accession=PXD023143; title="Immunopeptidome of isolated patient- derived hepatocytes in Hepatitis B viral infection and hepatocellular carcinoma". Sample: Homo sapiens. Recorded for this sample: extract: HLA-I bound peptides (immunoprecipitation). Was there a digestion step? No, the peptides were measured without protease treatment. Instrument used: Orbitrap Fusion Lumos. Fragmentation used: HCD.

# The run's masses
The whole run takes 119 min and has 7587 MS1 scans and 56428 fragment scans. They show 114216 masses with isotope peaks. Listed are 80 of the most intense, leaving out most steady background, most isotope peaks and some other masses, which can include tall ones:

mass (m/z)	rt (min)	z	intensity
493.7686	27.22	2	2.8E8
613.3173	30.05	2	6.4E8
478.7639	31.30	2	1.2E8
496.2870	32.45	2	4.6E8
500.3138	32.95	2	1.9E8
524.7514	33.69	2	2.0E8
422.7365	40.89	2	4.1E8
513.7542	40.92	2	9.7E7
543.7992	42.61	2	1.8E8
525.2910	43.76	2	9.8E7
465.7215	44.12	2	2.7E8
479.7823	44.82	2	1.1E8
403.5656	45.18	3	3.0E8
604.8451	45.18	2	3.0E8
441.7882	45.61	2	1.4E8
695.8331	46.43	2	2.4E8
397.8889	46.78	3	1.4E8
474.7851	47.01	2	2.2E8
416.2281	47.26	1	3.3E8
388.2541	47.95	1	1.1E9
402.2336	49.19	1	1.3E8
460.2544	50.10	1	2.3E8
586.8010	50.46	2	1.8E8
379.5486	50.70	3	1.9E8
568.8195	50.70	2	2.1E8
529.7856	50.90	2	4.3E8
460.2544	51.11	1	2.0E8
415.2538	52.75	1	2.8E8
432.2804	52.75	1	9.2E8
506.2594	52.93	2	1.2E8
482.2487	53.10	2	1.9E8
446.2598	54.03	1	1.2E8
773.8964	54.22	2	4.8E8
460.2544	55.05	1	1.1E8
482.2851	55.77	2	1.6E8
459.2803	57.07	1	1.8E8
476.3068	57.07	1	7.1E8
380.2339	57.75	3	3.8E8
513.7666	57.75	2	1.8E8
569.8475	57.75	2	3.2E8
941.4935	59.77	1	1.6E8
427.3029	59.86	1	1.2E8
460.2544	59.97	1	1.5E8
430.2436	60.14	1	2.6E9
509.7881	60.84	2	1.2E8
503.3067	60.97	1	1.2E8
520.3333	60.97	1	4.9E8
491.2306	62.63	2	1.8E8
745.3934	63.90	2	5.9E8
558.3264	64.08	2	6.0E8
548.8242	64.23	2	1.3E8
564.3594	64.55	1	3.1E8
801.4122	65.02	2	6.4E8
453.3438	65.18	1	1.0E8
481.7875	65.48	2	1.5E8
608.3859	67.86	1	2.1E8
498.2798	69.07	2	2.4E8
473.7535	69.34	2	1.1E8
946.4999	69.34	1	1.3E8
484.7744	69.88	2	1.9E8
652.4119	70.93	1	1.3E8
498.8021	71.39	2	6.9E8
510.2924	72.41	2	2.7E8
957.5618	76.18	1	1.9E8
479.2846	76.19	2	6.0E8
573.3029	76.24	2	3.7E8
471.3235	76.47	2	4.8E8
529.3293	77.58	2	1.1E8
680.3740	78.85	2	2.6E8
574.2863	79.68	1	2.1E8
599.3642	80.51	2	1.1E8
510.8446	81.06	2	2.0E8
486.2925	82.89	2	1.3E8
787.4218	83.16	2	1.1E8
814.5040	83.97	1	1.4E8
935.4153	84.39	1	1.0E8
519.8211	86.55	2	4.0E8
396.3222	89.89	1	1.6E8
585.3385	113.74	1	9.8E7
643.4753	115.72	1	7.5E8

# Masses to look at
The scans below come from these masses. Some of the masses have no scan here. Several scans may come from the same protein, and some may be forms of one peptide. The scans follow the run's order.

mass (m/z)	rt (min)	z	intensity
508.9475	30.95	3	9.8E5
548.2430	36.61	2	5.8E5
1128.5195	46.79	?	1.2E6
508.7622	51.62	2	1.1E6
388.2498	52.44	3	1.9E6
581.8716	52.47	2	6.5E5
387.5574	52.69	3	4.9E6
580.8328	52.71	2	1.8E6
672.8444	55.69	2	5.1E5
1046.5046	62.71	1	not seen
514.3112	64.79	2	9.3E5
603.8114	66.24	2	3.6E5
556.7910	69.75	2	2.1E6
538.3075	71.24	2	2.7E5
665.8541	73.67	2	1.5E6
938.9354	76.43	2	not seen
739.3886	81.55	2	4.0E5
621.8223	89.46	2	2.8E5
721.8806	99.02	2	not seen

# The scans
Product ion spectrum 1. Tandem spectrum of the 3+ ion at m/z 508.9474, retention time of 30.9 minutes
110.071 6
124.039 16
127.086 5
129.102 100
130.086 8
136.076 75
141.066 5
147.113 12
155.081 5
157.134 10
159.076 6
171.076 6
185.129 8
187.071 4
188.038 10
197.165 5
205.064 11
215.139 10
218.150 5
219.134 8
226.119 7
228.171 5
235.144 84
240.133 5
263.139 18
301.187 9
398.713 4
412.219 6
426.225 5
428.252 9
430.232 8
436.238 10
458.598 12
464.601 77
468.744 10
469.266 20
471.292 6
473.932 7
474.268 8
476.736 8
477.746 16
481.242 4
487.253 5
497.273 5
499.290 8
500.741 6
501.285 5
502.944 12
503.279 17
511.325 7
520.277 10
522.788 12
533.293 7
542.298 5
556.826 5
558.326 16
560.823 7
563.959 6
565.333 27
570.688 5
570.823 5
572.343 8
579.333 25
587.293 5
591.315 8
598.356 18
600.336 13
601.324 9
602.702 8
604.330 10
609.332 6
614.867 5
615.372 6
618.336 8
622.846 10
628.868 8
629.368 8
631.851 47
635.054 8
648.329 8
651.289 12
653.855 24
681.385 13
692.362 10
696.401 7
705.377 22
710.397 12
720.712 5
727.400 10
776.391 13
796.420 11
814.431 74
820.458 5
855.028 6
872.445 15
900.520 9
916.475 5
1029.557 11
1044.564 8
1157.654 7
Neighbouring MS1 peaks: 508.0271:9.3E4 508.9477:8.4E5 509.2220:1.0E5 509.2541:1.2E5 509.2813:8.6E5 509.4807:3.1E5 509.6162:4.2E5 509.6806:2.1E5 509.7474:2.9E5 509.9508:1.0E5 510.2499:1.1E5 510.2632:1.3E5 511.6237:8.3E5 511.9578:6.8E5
Leading candidate: unidentified

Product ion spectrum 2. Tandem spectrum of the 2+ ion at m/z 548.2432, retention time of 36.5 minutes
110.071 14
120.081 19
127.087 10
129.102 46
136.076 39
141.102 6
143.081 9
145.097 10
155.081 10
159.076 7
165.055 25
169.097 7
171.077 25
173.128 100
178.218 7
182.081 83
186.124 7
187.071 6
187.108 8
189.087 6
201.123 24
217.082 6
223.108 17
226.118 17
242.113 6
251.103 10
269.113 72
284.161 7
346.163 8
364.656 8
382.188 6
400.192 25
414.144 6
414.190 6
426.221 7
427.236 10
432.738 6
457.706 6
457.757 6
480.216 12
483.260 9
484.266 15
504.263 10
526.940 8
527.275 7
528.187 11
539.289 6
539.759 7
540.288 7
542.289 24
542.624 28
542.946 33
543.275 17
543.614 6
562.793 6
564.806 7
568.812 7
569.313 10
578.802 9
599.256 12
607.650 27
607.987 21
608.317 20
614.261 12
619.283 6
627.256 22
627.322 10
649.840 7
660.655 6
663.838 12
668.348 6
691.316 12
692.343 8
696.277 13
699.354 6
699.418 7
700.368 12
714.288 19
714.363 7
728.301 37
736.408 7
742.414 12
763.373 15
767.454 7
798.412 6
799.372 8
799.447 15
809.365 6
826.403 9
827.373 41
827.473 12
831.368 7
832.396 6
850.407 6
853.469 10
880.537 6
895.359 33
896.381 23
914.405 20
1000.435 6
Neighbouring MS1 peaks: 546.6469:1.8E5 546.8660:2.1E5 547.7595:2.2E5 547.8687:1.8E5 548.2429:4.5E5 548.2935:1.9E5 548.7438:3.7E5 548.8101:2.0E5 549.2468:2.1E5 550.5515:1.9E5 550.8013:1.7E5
Leading candidate: SIM[+15.9949]EHNVSY (confidence 0.99)
From: Protein kinase C alpha type (PRKCA, P17252)
Fragment ions: 182.081: y1 | 269.113: y2 | 619.283: y5 | 895.359: y7 | 201.123: b2 | 614.261: b5 | 728.301: b6 | 364.656: b6(2+) | 827.373: b7 | 414.190: b7(2+) | 914.405: b8 | 457.706: b8(2+) | 251.103: y2-18 | 831.368: y7-64 | 284.161: b3-64 | 763.373: b7-64 | 809.365: b7-18 | 850.407: b8-64 | 173.128: a2 | 799.372: a7 | 414.144: int(M[+15.9949]EH) | 528.187: int(M[+15.9949]EHN) | 110.071: imm(H) | 136.076: imm(Y)

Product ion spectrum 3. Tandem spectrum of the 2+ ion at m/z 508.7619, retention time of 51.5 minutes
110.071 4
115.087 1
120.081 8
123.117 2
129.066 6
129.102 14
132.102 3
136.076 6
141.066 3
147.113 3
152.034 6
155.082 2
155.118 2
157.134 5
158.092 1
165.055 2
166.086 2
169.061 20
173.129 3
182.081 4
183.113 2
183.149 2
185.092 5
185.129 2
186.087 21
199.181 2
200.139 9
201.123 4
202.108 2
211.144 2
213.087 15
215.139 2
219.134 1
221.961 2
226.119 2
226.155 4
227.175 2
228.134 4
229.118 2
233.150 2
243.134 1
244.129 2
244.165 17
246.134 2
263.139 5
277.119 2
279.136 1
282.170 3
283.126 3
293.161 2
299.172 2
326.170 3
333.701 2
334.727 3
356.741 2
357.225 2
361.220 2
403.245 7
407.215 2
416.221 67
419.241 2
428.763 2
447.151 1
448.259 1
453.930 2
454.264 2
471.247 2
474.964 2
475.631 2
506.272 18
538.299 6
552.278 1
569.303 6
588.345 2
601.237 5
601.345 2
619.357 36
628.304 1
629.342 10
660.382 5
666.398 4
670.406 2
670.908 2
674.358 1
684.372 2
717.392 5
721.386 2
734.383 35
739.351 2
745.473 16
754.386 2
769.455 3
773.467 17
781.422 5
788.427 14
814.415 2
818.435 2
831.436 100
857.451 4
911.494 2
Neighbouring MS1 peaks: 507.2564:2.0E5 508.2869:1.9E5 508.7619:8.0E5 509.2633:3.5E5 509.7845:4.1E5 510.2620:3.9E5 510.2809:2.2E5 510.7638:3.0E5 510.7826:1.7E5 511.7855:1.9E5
Leading candidate: GQPDISRPF (confidence 0.99)
From: Integrator complex subunit 6 (INTS6, Q9UL03)
Fragment ions: 166.086: y1 | 263.139: y2 | 419.241: y3 | 506.272: y4 | 619.357: y5 | 734.383: y6 | 831.436: y7 | 416.221: y7(2+) | 186.087: b2 | 754.386: b7 | 601.345: y5-18 | 814.415: y7-17 | 407.215: y7-18(2+) | 471.247: y8-18(2+) | 169.061: b2-17 | 158.092: a2 | 173.129: int(IS-28) | 183.113: int(IS-18) | 185.092: int(PD-28) | 201.123: int(IS) | 213.087: int(PD) | 226.119: int(QP) | 229.118: int(DI) | 326.170: int(PDI) | 357.225: int(ISR) | 569.303: int(PDISR) | 120.081: imm(F)
Likely interfering peptide: NLAENISRV (2+), giving 228.134: b2 | 299.172: b3 | 361.220: y3 | 588.345: y5 | 717.392: y6 | 788.427: y7

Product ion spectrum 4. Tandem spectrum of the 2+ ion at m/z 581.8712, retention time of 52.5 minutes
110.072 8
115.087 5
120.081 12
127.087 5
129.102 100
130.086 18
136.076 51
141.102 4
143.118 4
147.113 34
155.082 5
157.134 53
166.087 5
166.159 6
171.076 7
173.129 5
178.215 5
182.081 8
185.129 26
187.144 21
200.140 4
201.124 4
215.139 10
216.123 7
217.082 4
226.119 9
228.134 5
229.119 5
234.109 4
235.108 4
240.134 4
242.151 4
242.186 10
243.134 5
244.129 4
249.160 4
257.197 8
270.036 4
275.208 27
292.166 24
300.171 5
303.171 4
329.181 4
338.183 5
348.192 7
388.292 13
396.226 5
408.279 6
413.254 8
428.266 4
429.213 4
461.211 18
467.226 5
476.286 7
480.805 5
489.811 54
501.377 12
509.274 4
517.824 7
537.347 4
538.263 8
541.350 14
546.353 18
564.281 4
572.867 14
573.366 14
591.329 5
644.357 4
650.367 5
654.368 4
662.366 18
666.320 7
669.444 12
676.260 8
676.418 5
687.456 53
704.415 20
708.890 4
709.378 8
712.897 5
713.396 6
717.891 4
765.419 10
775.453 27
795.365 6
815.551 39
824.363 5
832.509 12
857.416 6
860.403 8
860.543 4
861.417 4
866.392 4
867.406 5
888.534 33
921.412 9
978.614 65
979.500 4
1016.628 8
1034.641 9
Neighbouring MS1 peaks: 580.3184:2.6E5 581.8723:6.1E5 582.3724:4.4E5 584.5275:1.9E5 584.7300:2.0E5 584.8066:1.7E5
Leading candidate: ALYKWLLKK (confidence 0.99)
From: Nuclear receptor coactivator 4 (NCOA4, Q13772)
Fragment ions: 147.113: y1 | 275.208: y2 | 388.292: y3 | 501.377: y4 | 687.456: y5 | 815.551: y6 | 408.279: y6(2+) | 978.614: y7 | 489.811: y7(2+) | 546.353: y8(2+) | 185.129: b2 | 348.192: b3 | 476.286: b4 | 662.366: b5 | 775.453: b6 | 888.534: b7 | 1016.628: b8 | 129.102: y1-18 | 130.086: y1-17 | 257.197: y2-18 | 644.357: b5-18 | 157.134: a2 | 860.543: a7 | 572.867: prec-18(2+) | 242.186: int(LK) | 292.166: int(YK) | 300.171: int(WL) | 413.254: int(WLL) | 428.266: int(KWL) | 541.350: int(KWLL) | 591.329: int(LYKW) | 136.076: imm(Y) | 573.366: prec-18(2+) 13C

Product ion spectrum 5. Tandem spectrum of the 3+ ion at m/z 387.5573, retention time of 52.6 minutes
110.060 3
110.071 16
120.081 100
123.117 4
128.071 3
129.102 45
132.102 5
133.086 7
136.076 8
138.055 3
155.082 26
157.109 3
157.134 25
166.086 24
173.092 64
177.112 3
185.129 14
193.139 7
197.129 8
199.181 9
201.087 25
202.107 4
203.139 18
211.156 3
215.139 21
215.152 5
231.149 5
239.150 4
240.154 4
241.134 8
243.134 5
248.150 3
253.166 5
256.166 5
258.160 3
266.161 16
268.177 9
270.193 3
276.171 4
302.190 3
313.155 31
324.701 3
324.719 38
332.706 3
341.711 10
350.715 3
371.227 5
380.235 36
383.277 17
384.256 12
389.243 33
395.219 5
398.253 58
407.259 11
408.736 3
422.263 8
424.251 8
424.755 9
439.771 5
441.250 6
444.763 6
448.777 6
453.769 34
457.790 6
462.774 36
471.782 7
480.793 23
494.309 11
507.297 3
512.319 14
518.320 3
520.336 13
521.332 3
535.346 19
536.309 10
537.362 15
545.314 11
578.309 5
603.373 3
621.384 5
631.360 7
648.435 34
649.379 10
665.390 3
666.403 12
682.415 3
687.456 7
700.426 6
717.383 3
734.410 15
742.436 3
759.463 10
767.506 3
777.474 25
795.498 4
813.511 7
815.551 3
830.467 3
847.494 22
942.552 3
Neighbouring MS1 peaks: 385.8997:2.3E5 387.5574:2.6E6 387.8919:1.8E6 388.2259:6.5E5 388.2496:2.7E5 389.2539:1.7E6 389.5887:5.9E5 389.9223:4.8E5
Leading candidate: AELLRHKFF (confidence 0.99)
From: Serine/threonine-protein kinase OSR1 (OXSR1, O95747)
Fragment ions: 166.086: y1 | 313.155: y2 | 441.250: y3 | 578.309: y4 | 734.410: y5 | 847.494: y6 | 424.251: y6(2+) | 480.793: y7(2+) | 545.314: y8(2+) | 201.087: b2 | 424.755: b7(2+) | 717.383: y5-17 | 830.467: y6-17 | 536.309: y8-18(2+) | 173.092: a2 | 383.277: int(LLR) | 422.263: int(RHK) | 512.319: int(ELLR) | 520.336: int(LLRH) | 535.346: int(LRHK) | 110.071: imm(H) | 120.081: imm(F)

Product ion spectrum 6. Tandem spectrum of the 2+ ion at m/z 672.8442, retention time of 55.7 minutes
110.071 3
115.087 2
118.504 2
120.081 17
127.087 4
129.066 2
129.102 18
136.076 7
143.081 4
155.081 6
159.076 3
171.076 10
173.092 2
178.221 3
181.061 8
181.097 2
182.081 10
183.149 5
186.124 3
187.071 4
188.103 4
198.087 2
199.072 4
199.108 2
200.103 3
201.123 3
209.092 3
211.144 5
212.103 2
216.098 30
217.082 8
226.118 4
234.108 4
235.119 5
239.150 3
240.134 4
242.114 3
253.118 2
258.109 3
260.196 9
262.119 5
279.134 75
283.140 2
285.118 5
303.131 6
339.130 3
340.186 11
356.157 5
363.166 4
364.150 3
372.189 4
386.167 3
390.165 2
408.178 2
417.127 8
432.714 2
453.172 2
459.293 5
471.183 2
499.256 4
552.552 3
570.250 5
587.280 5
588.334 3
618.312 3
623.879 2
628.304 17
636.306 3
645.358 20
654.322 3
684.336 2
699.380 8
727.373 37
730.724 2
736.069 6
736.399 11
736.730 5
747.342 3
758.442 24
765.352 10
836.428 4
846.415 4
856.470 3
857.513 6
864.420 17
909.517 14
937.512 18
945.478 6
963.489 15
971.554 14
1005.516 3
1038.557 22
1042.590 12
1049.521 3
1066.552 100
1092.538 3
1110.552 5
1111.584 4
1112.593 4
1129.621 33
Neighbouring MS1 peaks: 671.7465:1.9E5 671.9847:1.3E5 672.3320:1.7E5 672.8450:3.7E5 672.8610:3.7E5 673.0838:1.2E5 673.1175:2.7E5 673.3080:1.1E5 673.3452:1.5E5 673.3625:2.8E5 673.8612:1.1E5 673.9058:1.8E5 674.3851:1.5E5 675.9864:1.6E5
Leading candidate: RAAAEEVPIEPY (confidence 0.99)
From: 2-oxoisovalerate dehydrogenase subunit beta, mitochondrial (BCKDHB, P21953)
Fragment ions: 182.081: y1 | 279.134: y2 | 408.178: y3 | 618.312: y5 | 628.304: b6 | 727.373: b7 | 937.512: b9 | 1066.552: b10 | 390.165: y3-18 | 1049.521: b10-17 | 699.380: a7 | 909.517: a9 | 1038.557: a10 | 340.186: int(PIE) | 136.076: imm(Y)

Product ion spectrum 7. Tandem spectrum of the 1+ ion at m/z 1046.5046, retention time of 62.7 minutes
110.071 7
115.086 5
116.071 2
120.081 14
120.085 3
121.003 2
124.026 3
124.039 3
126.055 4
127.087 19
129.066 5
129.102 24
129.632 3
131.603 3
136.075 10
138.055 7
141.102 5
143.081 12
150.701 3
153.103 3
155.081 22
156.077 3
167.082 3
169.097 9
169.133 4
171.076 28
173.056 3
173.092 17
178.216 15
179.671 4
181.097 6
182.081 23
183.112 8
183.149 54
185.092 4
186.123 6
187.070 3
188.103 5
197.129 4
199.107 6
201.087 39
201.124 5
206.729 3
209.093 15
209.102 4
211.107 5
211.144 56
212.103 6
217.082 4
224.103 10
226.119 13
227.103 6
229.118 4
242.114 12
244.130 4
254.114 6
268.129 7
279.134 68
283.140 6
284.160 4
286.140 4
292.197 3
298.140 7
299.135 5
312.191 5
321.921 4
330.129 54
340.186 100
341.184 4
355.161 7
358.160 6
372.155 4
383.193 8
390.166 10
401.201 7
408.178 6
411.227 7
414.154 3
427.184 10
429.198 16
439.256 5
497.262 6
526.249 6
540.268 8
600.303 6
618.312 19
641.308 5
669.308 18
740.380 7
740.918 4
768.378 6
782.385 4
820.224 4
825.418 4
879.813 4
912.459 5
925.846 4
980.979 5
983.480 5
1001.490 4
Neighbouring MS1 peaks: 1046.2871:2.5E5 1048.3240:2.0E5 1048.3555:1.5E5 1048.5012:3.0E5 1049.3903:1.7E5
Relative to scan 6, this peptide measures about 298.18 Da lighter. Recurring here: that scan's y1, y2, y3 and y5. Moved by the same mass: scan 6's b6 to 330.129 (b3 here), b7 to 429.198 (b4 here), b10 to 768.378 (b7 here).
Leading candidate: AEEVPIEPY (confidence 0.99)
From: 2-oxoisovalerate dehydrogenase subunit beta, mitochondrial (BCKDHB, P21953)
Fragment ions: 182.081: y1 | 279.134: y2 | 408.178: y3 | 618.312: y5 | 201.087: b2 | 330.129: b3 | 429.198: b4 | 526.249: b5 | 768.378: b7 | 390.166: y3-18 | 600.303: y5-18 | 173.092: a2 | 401.201: a4 | 740.380: a7 | 340.186: int(PIE) | 358.160: int(EEV) | 439.256: int(EVPI) | 136.075: imm(Y)

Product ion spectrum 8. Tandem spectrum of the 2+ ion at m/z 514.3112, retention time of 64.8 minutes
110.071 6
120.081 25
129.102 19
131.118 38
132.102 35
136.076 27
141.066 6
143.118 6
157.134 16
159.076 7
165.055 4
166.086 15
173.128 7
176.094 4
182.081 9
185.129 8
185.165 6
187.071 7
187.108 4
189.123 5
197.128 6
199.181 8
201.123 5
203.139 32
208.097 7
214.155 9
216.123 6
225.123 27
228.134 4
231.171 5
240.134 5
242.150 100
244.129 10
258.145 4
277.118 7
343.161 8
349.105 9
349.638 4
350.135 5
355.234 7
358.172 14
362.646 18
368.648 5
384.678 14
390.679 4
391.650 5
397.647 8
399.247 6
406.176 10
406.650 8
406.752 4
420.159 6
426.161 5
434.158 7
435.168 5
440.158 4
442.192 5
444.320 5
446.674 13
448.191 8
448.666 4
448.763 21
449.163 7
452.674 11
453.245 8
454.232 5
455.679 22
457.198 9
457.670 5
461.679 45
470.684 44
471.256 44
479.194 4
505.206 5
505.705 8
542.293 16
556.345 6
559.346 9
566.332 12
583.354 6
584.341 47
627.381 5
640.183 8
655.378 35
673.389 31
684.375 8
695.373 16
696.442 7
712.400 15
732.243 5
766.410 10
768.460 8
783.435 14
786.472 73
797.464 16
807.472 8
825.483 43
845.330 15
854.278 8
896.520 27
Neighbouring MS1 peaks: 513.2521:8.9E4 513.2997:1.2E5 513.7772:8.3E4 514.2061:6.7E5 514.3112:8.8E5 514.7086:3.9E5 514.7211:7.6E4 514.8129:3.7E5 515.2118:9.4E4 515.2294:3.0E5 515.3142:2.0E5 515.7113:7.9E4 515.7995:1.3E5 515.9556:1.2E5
Leading candidate: LQINDKIAL (confidence 0.99)
From: Origin recognition complex subunit 4 (ORC4, O43929)
Fragment ions: 132.102: y1 | 203.139: y2 | 444.320: y4 | 559.346: y5 | 673.389: y6 | 786.472: y7 | 242.150: b2 | 355.234: b3 | 712.400: b6 | 825.483: b7 | 896.520: b8 | 448.763: b8(2+) | 185.129: y2-18 | 655.378: y6-18 | 768.460: y7-18 | 225.123: b2-17 | 695.373: b6-17 | 807.472: b7-18 | 214.155: a2 | 343.161: int(IND) | 358.172: int(NDK) | 471.256: int(INDK)

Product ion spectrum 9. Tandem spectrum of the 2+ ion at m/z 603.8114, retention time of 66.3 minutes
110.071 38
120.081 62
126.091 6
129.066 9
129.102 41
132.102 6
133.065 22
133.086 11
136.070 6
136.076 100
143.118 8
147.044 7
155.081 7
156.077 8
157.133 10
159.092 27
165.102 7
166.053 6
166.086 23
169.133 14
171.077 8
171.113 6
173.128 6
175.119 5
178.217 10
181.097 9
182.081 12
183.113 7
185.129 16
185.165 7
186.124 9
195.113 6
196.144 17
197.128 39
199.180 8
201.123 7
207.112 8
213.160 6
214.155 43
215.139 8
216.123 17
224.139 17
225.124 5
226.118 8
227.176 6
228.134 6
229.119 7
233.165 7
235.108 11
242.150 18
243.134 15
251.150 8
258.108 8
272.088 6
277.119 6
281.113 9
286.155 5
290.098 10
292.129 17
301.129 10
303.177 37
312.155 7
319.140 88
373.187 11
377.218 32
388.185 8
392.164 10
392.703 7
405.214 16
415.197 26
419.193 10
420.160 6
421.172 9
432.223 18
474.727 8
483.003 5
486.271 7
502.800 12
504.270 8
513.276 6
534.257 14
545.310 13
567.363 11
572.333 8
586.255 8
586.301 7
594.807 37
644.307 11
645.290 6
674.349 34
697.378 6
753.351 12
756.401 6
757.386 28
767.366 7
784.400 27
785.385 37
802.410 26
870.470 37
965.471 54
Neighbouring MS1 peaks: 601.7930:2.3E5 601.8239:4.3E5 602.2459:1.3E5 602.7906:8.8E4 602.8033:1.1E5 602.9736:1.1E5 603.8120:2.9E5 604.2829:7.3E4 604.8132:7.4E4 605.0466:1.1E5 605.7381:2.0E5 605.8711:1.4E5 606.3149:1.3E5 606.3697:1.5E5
Leading candidate: QLYQEIIHY (confidence 0.99)
From: Dedicator of cytokinesis protein 1 (DOCK1, Q14185)
Fragment ions: 182.081: y1 | 319.140: y2 | 432.223: y3 | 545.310: y4 | 674.349: y5 | 802.410: y6 | 965.471: y7 | 242.150: b2 | 405.214: b3 | 513.276: b8(2+) | 301.129: y2-18 | 784.400: y6-18 | 785.385: y6-17 | 392.703: y6-18(2+) | 474.727: y7-17(2+) | 224.139: b2-18 | 225.124: b2-17 | 388.185: b3-17 | 644.307: b5-18 | 645.290: b5-17 | 757.386: b6-18 | 870.470: b7-18 | 504.270: b8-18(2+) | 214.155: a2 | 377.218: a3 | 594.807: prec-18(2+) | 199.180: int(II-28) | 215.139: int(EI-28) | 227.176: int(II) | 243.134: int(EI) | 251.150: int(IH) | 258.108: int(QE) | 292.129: int(YQ) | 421.172: int(YQE) | 534.257: int(LYQE) | 110.071: imm(H) | 136.076: imm(Y)

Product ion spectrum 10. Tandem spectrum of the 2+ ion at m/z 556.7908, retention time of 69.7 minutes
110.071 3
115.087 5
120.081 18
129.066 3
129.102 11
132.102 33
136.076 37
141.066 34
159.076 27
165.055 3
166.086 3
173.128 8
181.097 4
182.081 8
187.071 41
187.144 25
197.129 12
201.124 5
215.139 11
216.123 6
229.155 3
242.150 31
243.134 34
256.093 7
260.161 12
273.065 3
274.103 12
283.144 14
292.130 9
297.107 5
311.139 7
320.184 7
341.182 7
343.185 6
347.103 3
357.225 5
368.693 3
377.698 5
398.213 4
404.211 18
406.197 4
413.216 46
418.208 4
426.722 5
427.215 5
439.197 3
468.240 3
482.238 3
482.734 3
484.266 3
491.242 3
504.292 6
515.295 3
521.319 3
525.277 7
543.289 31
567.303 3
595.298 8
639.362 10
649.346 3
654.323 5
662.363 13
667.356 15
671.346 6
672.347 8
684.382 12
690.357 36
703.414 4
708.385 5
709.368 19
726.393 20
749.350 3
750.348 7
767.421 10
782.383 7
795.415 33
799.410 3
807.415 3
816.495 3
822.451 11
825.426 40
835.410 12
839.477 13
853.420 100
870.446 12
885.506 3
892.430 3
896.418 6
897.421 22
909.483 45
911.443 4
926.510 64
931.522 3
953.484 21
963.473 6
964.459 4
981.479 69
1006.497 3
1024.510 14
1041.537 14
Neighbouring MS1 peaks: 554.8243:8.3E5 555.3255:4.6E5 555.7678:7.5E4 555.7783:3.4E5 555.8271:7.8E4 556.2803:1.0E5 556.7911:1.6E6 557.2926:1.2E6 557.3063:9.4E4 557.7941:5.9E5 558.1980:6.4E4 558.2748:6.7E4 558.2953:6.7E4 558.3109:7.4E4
Leading candidate: ADSLRFYQL (confidence 0.99)
From: Protein FAM124A (FAM124A, Q86V42)
Fragment ions: 132.102: y1 | 260.161: y2 | 726.393: y5 | 839.477: y6 | 926.510: y7 | 1041.537: y8 | 187.071: b2 | 274.103: b3 | 543.289: b5 | 690.357: b6 | 853.420: b7 | 427.215: b7(2+) | 981.479: b8 | 491.242: b8(2+) | 242.150: y2-18 | 243.134: y2-17 | 406.197: y3-17 | 709.368: y5-17 | 822.451: y6-17 | 909.483: y7-17 | 1024.510: y8-17 | 256.093: b3-18 | 525.277: b5-18 | 672.347: b6-18 | 835.410: b7-18 | 418.208: b7-18(2+) | 963.473: b8-18 | 964.459: b8-17 | 482.238: b8-18(2+) | 482.734: b8-17(2+) | 159.076: a2 | 515.295: a5 | 662.363: a6 | 825.426: a7 | 953.484: a8 | 173.128: int(SL-28) | 201.124: int(SL) | 283.144: int(FY-28) | 292.130: int(YQ) | 311.139: int(FY) | 357.225: int(SLR) | 439.197: int(FYQ) | 504.292: int(SLRF) | 595.298: int(RFYQ) | 120.081: imm(F) | 136.076: imm(Y)

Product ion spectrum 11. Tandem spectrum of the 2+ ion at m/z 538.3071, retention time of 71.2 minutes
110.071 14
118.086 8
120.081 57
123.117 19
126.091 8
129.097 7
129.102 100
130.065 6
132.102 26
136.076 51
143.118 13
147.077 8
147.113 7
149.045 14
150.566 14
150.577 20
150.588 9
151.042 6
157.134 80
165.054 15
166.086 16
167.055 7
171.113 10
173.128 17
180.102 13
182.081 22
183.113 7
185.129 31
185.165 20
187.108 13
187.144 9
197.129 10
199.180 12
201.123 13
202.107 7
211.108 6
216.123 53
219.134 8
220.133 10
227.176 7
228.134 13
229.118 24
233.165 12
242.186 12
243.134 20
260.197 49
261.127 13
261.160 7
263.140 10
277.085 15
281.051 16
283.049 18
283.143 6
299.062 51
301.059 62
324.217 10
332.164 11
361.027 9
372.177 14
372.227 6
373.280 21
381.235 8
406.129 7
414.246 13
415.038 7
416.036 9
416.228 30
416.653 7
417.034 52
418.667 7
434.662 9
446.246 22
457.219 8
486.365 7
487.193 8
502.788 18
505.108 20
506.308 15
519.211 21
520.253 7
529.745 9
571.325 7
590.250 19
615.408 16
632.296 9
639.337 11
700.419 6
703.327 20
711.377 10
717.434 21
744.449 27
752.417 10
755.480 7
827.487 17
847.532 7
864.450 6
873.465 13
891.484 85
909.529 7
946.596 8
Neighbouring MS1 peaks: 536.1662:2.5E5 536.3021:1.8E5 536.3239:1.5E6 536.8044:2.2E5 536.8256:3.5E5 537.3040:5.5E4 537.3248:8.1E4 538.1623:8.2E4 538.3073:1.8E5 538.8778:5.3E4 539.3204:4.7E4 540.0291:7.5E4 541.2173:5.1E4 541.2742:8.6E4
Leading candidate: ALM[+15.9949]EEILKL (confidence 0.99)
From: Protein bicaudal D homolog 2 (BICD2, Q8TD16) (or a close relative)
Fragment ions: 132.102: y1 | 260.197: y2 | 373.280: y3 | 486.365: y4 | 615.408: y5 | 744.449: y6 | 891.484: y7 | 446.246: y7(2+) | 502.788: y8(2+) | 185.129: b2 | 332.164: b3 | 590.250: b5 | 703.327: b6 | 242.186: y2-18 | 827.487: y7-64 | 414.246: y7-64(2+) | 639.337: b6-64 | 752.417: b7-64 | 157.134: a2 | 506.308: prec-64(2+) | 372.177: int(EEI) | 406.129: int(M[+15.9949]EE) | 519.211: int(LM[+15.9949]EE)

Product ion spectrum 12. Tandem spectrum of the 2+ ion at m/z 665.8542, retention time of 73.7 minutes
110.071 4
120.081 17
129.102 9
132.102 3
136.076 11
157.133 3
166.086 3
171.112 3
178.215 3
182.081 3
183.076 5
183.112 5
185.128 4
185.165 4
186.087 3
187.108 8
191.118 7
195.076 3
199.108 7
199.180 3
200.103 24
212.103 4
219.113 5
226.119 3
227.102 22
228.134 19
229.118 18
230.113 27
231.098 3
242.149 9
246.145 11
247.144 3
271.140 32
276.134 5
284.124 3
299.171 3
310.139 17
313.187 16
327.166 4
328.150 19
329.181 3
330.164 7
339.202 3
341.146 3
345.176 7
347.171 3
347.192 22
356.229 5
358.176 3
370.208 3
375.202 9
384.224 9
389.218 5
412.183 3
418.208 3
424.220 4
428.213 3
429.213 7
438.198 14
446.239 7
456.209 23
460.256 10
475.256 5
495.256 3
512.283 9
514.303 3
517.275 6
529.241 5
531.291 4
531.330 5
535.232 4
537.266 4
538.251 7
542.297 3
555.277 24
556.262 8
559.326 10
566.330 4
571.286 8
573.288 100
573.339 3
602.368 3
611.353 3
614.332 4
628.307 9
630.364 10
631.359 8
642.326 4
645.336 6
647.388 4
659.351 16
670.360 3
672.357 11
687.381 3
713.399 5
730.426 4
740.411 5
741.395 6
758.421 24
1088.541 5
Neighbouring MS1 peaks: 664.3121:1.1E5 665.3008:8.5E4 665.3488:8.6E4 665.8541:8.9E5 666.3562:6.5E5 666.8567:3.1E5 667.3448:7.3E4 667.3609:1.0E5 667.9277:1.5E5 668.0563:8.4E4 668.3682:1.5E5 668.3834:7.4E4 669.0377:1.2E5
Leading candidate: AQALQFVPETQV (confidence 0.99)
From: Cytochrome b-c1 complex subunit 1, mitochondrial (UQCRC1, P31930)
Fragment ions: 246.145: y2 | 347.192: y3 | 573.288: y5 | 672.357: y6 | 200.103: b2 | 271.140: b3 | 384.224: b4 | 512.283: b5 | 659.351: b6 | 758.421: b7 | 228.134: y2-18 | 229.118: y2-17 | 329.181: y3-18 | 330.164: y3-17 | 555.277: y5-18 | 556.262: y5-17 | 183.076: b2-17 | 495.256: b5-17 | 642.326: b6-17 | 740.411: b7-18 | 741.395: b7-17 | 356.229: a4 | 631.359: a6 | 730.426: a7 | 157.133: int(AL-28) | 185.128: int(AL) | 199.108: int(PE-28) | 212.103: int(TQ-18) | 227.102: int(PE) | 230.113: int(TQ) | 231.098: int(ET) | 242.149: int(LQ) | 247.144: int(FV) | 276.134: int(QF) | 310.139: int(PET-18) | 313.187: int(QAL) | 328.150: int(PET) | 375.202: int(QFV) | 389.218: int(LQF) | 456.209: int(PETQ) | 460.256: int(ALQF) | 120.081: imm(F)

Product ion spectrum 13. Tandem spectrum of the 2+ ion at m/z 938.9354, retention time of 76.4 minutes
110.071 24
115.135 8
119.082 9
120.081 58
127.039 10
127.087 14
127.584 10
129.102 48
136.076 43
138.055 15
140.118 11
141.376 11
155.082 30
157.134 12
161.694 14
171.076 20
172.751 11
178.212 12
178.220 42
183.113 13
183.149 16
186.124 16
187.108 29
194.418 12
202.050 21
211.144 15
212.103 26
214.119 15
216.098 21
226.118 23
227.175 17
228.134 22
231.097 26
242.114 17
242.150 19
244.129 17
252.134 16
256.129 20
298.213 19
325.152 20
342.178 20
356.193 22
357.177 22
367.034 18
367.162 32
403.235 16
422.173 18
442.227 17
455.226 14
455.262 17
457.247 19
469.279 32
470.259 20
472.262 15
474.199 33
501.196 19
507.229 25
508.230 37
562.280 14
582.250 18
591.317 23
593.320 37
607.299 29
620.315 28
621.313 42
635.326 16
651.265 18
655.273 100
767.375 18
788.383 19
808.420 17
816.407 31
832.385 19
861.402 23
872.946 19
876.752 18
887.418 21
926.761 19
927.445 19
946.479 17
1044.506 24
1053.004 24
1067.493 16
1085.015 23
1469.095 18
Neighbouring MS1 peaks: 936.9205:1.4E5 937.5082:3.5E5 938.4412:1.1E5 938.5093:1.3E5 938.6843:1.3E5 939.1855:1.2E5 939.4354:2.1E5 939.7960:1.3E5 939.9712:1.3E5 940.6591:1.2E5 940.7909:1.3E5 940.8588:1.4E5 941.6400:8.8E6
Leading candidate: no reliable match

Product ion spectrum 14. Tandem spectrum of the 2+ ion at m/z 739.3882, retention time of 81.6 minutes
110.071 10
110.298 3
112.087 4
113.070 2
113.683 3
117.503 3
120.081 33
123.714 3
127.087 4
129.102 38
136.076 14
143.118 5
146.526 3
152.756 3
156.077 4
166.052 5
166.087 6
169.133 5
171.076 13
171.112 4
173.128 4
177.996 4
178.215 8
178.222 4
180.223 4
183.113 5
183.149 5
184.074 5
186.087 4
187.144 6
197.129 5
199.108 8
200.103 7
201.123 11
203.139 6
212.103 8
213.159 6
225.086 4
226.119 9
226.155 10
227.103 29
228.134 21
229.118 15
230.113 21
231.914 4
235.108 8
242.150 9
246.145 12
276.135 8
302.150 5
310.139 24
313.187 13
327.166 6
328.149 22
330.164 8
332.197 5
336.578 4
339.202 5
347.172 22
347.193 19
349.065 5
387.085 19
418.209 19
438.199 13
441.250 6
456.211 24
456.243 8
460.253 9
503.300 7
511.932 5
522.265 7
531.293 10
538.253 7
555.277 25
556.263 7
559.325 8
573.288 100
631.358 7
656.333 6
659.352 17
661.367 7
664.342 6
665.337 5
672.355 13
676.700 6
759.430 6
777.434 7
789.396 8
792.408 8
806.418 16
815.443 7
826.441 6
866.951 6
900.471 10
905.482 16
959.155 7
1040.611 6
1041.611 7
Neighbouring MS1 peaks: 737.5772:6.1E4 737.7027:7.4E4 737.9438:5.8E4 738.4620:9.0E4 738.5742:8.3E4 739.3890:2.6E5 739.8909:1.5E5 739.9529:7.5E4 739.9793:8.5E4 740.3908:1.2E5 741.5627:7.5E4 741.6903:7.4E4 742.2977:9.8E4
Against scan 12, this peptide measures about 147.07 Da heavier. Recurring here: scan 12's y2, y3, y5 and y6. Moved by the same mass: scan 12's b2 to 347.172 (b3 here), b3 to 418.209 (b4 here), b4 to 531.293 (b5 here), b5 to 659.352 (b6 here), b6 to 806.418 (b7 here).
Leading candidate: FAQALQFVPETQV (confidence 0.99)
From: Cytochrome b-c1 complex subunit 1, mitochondrial (UQCRC1, P31930)
Fragment ions: 246.145: y2 | 347.193: y3 | 573.288: y5 | 672.355: y6 | 347.172: b3 | 418.209: b4 | 531.293: b5 | 659.352: b6 | 806.418: b7 | 905.482: b8 | 228.134: y2-18 | 229.118: y2-17 | 330.164: y3-17 | 555.277: y5-18 | 556.263: y5-17 | 789.396: b7-17 | 503.300: a5 | 631.358: a6 | 310.139: int(PET-18) | 313.187: int(QAL) | 328.149: int(PET) | 456.211: int(PETQ) | 460.253: int(ALQF) | 120.081: imm(F)

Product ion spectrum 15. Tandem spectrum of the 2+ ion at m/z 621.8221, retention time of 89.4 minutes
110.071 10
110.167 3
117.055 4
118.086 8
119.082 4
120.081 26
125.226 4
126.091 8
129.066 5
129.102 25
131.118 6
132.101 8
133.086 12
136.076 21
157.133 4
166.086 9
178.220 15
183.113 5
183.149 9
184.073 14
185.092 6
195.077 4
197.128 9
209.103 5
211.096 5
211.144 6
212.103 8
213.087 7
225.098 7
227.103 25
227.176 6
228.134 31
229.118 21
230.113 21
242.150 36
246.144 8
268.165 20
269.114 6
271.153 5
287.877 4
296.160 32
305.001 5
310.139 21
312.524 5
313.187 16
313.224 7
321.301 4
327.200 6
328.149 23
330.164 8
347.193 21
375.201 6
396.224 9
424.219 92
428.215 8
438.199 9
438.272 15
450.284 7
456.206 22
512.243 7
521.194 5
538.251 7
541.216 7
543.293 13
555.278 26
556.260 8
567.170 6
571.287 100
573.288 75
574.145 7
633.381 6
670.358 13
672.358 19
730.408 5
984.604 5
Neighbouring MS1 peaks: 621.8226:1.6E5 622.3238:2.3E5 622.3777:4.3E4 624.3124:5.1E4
Compared with scan 12, the neutral mass is about 88.06 Da lighter. The peaks in common include scan 12's y2, y3, y5 and y6. Moved by the same mass: that scan's b4 to 296.160 (b3 here), b5 to 424.219 (b4 here), b6 to 571.287 (b5 here), b7 to 670.358 (b6 here).
Leading candidate: [-17.0265]-QALQFVPETQV (confidence 0.99)
From: Cytochrome b-c1 complex subunit 1, mitochondrial (UQCRC1, P31930)
Fragment ions: 118.086: y1 | 246.144: y2 | 347.193: y3 | 573.288: y5 | 672.358: y6 | 296.160: b3 | 424.219: b4 | 571.287: b5 | 670.358: b6 | 228.134: y2-18 | 229.118: y2-17 | 330.164: y3-17 | 555.278: y5-18 | 556.260: y5-17 | 268.165: a3 | 396.224: a4 | 543.293: a5 | 197.128: int(VP) | 212.103: int(TQ-18) | 227.103: int(PE) | 230.113: int(TQ) | 242.150: int(LQ) | 310.139: int(PET-18) | 313.187: int(ALQ) | 328.149: int(PET) | 375.201: int(QFV) | 456.206: int(PETQ) | 120.081: imm(F)

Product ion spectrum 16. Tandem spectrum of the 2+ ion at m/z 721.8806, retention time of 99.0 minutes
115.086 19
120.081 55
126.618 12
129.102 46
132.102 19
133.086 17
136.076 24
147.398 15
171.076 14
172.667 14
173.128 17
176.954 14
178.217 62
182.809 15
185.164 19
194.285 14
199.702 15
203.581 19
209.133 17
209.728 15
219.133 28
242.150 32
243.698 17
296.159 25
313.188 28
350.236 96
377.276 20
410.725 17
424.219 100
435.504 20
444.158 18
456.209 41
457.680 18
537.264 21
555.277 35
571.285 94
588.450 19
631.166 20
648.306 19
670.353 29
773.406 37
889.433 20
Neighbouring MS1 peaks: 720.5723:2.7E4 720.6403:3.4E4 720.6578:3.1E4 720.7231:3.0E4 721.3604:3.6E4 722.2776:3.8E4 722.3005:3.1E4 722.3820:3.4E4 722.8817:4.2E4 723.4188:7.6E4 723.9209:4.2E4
Against scan 15, the neutral mass is about 200.12 Da heavier. Shared peaks include scan 15's b3, b4, b5 and b6. Moved by the same mass: scan 15's y5 to 773.406 (y7 here).
Leading candidate: [-17.0265]-QALQFVPETQVSL (confidence 0.98)
From: Cytochrome b-c1 complex subunit 1, mitochondrial (UQCRC1, P31930)
Fragment ions: 132.102: y1 | 219.133: y2 | 773.406: y7 | 296.159: b3 | 424.219: b4 | 571.285: b5 | 670.353: b6 | 313.188: int(ALQ) | 456.209: int(PETQ) | 555.277: int(PETQV) | 120.081: imm(F)

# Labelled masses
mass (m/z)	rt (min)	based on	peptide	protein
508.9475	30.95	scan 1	unknown	-
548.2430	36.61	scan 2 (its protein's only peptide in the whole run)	SIM[+15.9949]EHNVSY	PRKCA (rests on one peptide)
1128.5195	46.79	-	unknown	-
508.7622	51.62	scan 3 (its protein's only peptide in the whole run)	GQPDISRPF	INTS6 (rests on one peptide)
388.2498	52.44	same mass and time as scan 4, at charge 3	ALYKWLLKK	NCOA4
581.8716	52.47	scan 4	ALYKWLLKK	NCOA4
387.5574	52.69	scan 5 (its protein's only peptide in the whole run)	AELLRHKFF	OXSR1 (rests on one peptide)
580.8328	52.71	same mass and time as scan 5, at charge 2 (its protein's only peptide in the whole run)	AELLRHKFF	OXSR1 (rests on one peptide)
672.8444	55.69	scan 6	RAAAEEVPIEPY	BCKDHB
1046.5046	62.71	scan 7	AEEVPIEPY	BCKDHB
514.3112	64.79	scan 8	LQINDKIAL	ORC4
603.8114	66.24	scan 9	QLYQEIIHY	DOCK1
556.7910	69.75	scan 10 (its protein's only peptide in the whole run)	ADSLRFYQL	FAM124A (rests on one peptide)
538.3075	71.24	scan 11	ALM[+15.9949]EEILKL	BICD2 (or a close relative)
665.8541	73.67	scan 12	AQALQFVPETQV	UQCRC1
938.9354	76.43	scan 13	unknown	-
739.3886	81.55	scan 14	FAQALQFVPETQV	UQCRC1
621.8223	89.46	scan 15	[-17.0265]-QALQFVPETQV	UQCRC1
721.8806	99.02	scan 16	[-17.0265]-QALQFVPETQVSL	UQCRC1

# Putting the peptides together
- Scans 6 and 7: 2 peptides of 2-oxoisovalerate dehydrogenase subunit beta, mitochondrial (BCKDHB, P21953). These scans cover residues 245-256 of its 392 residues.
- Scans 12, 14, 15 and 16: 4 peptides of Cytochrome b-c1 complex subunit 1, mitochondrial (UQCRC1, P31930). These scans cover residues 38-52 of its 480 residues.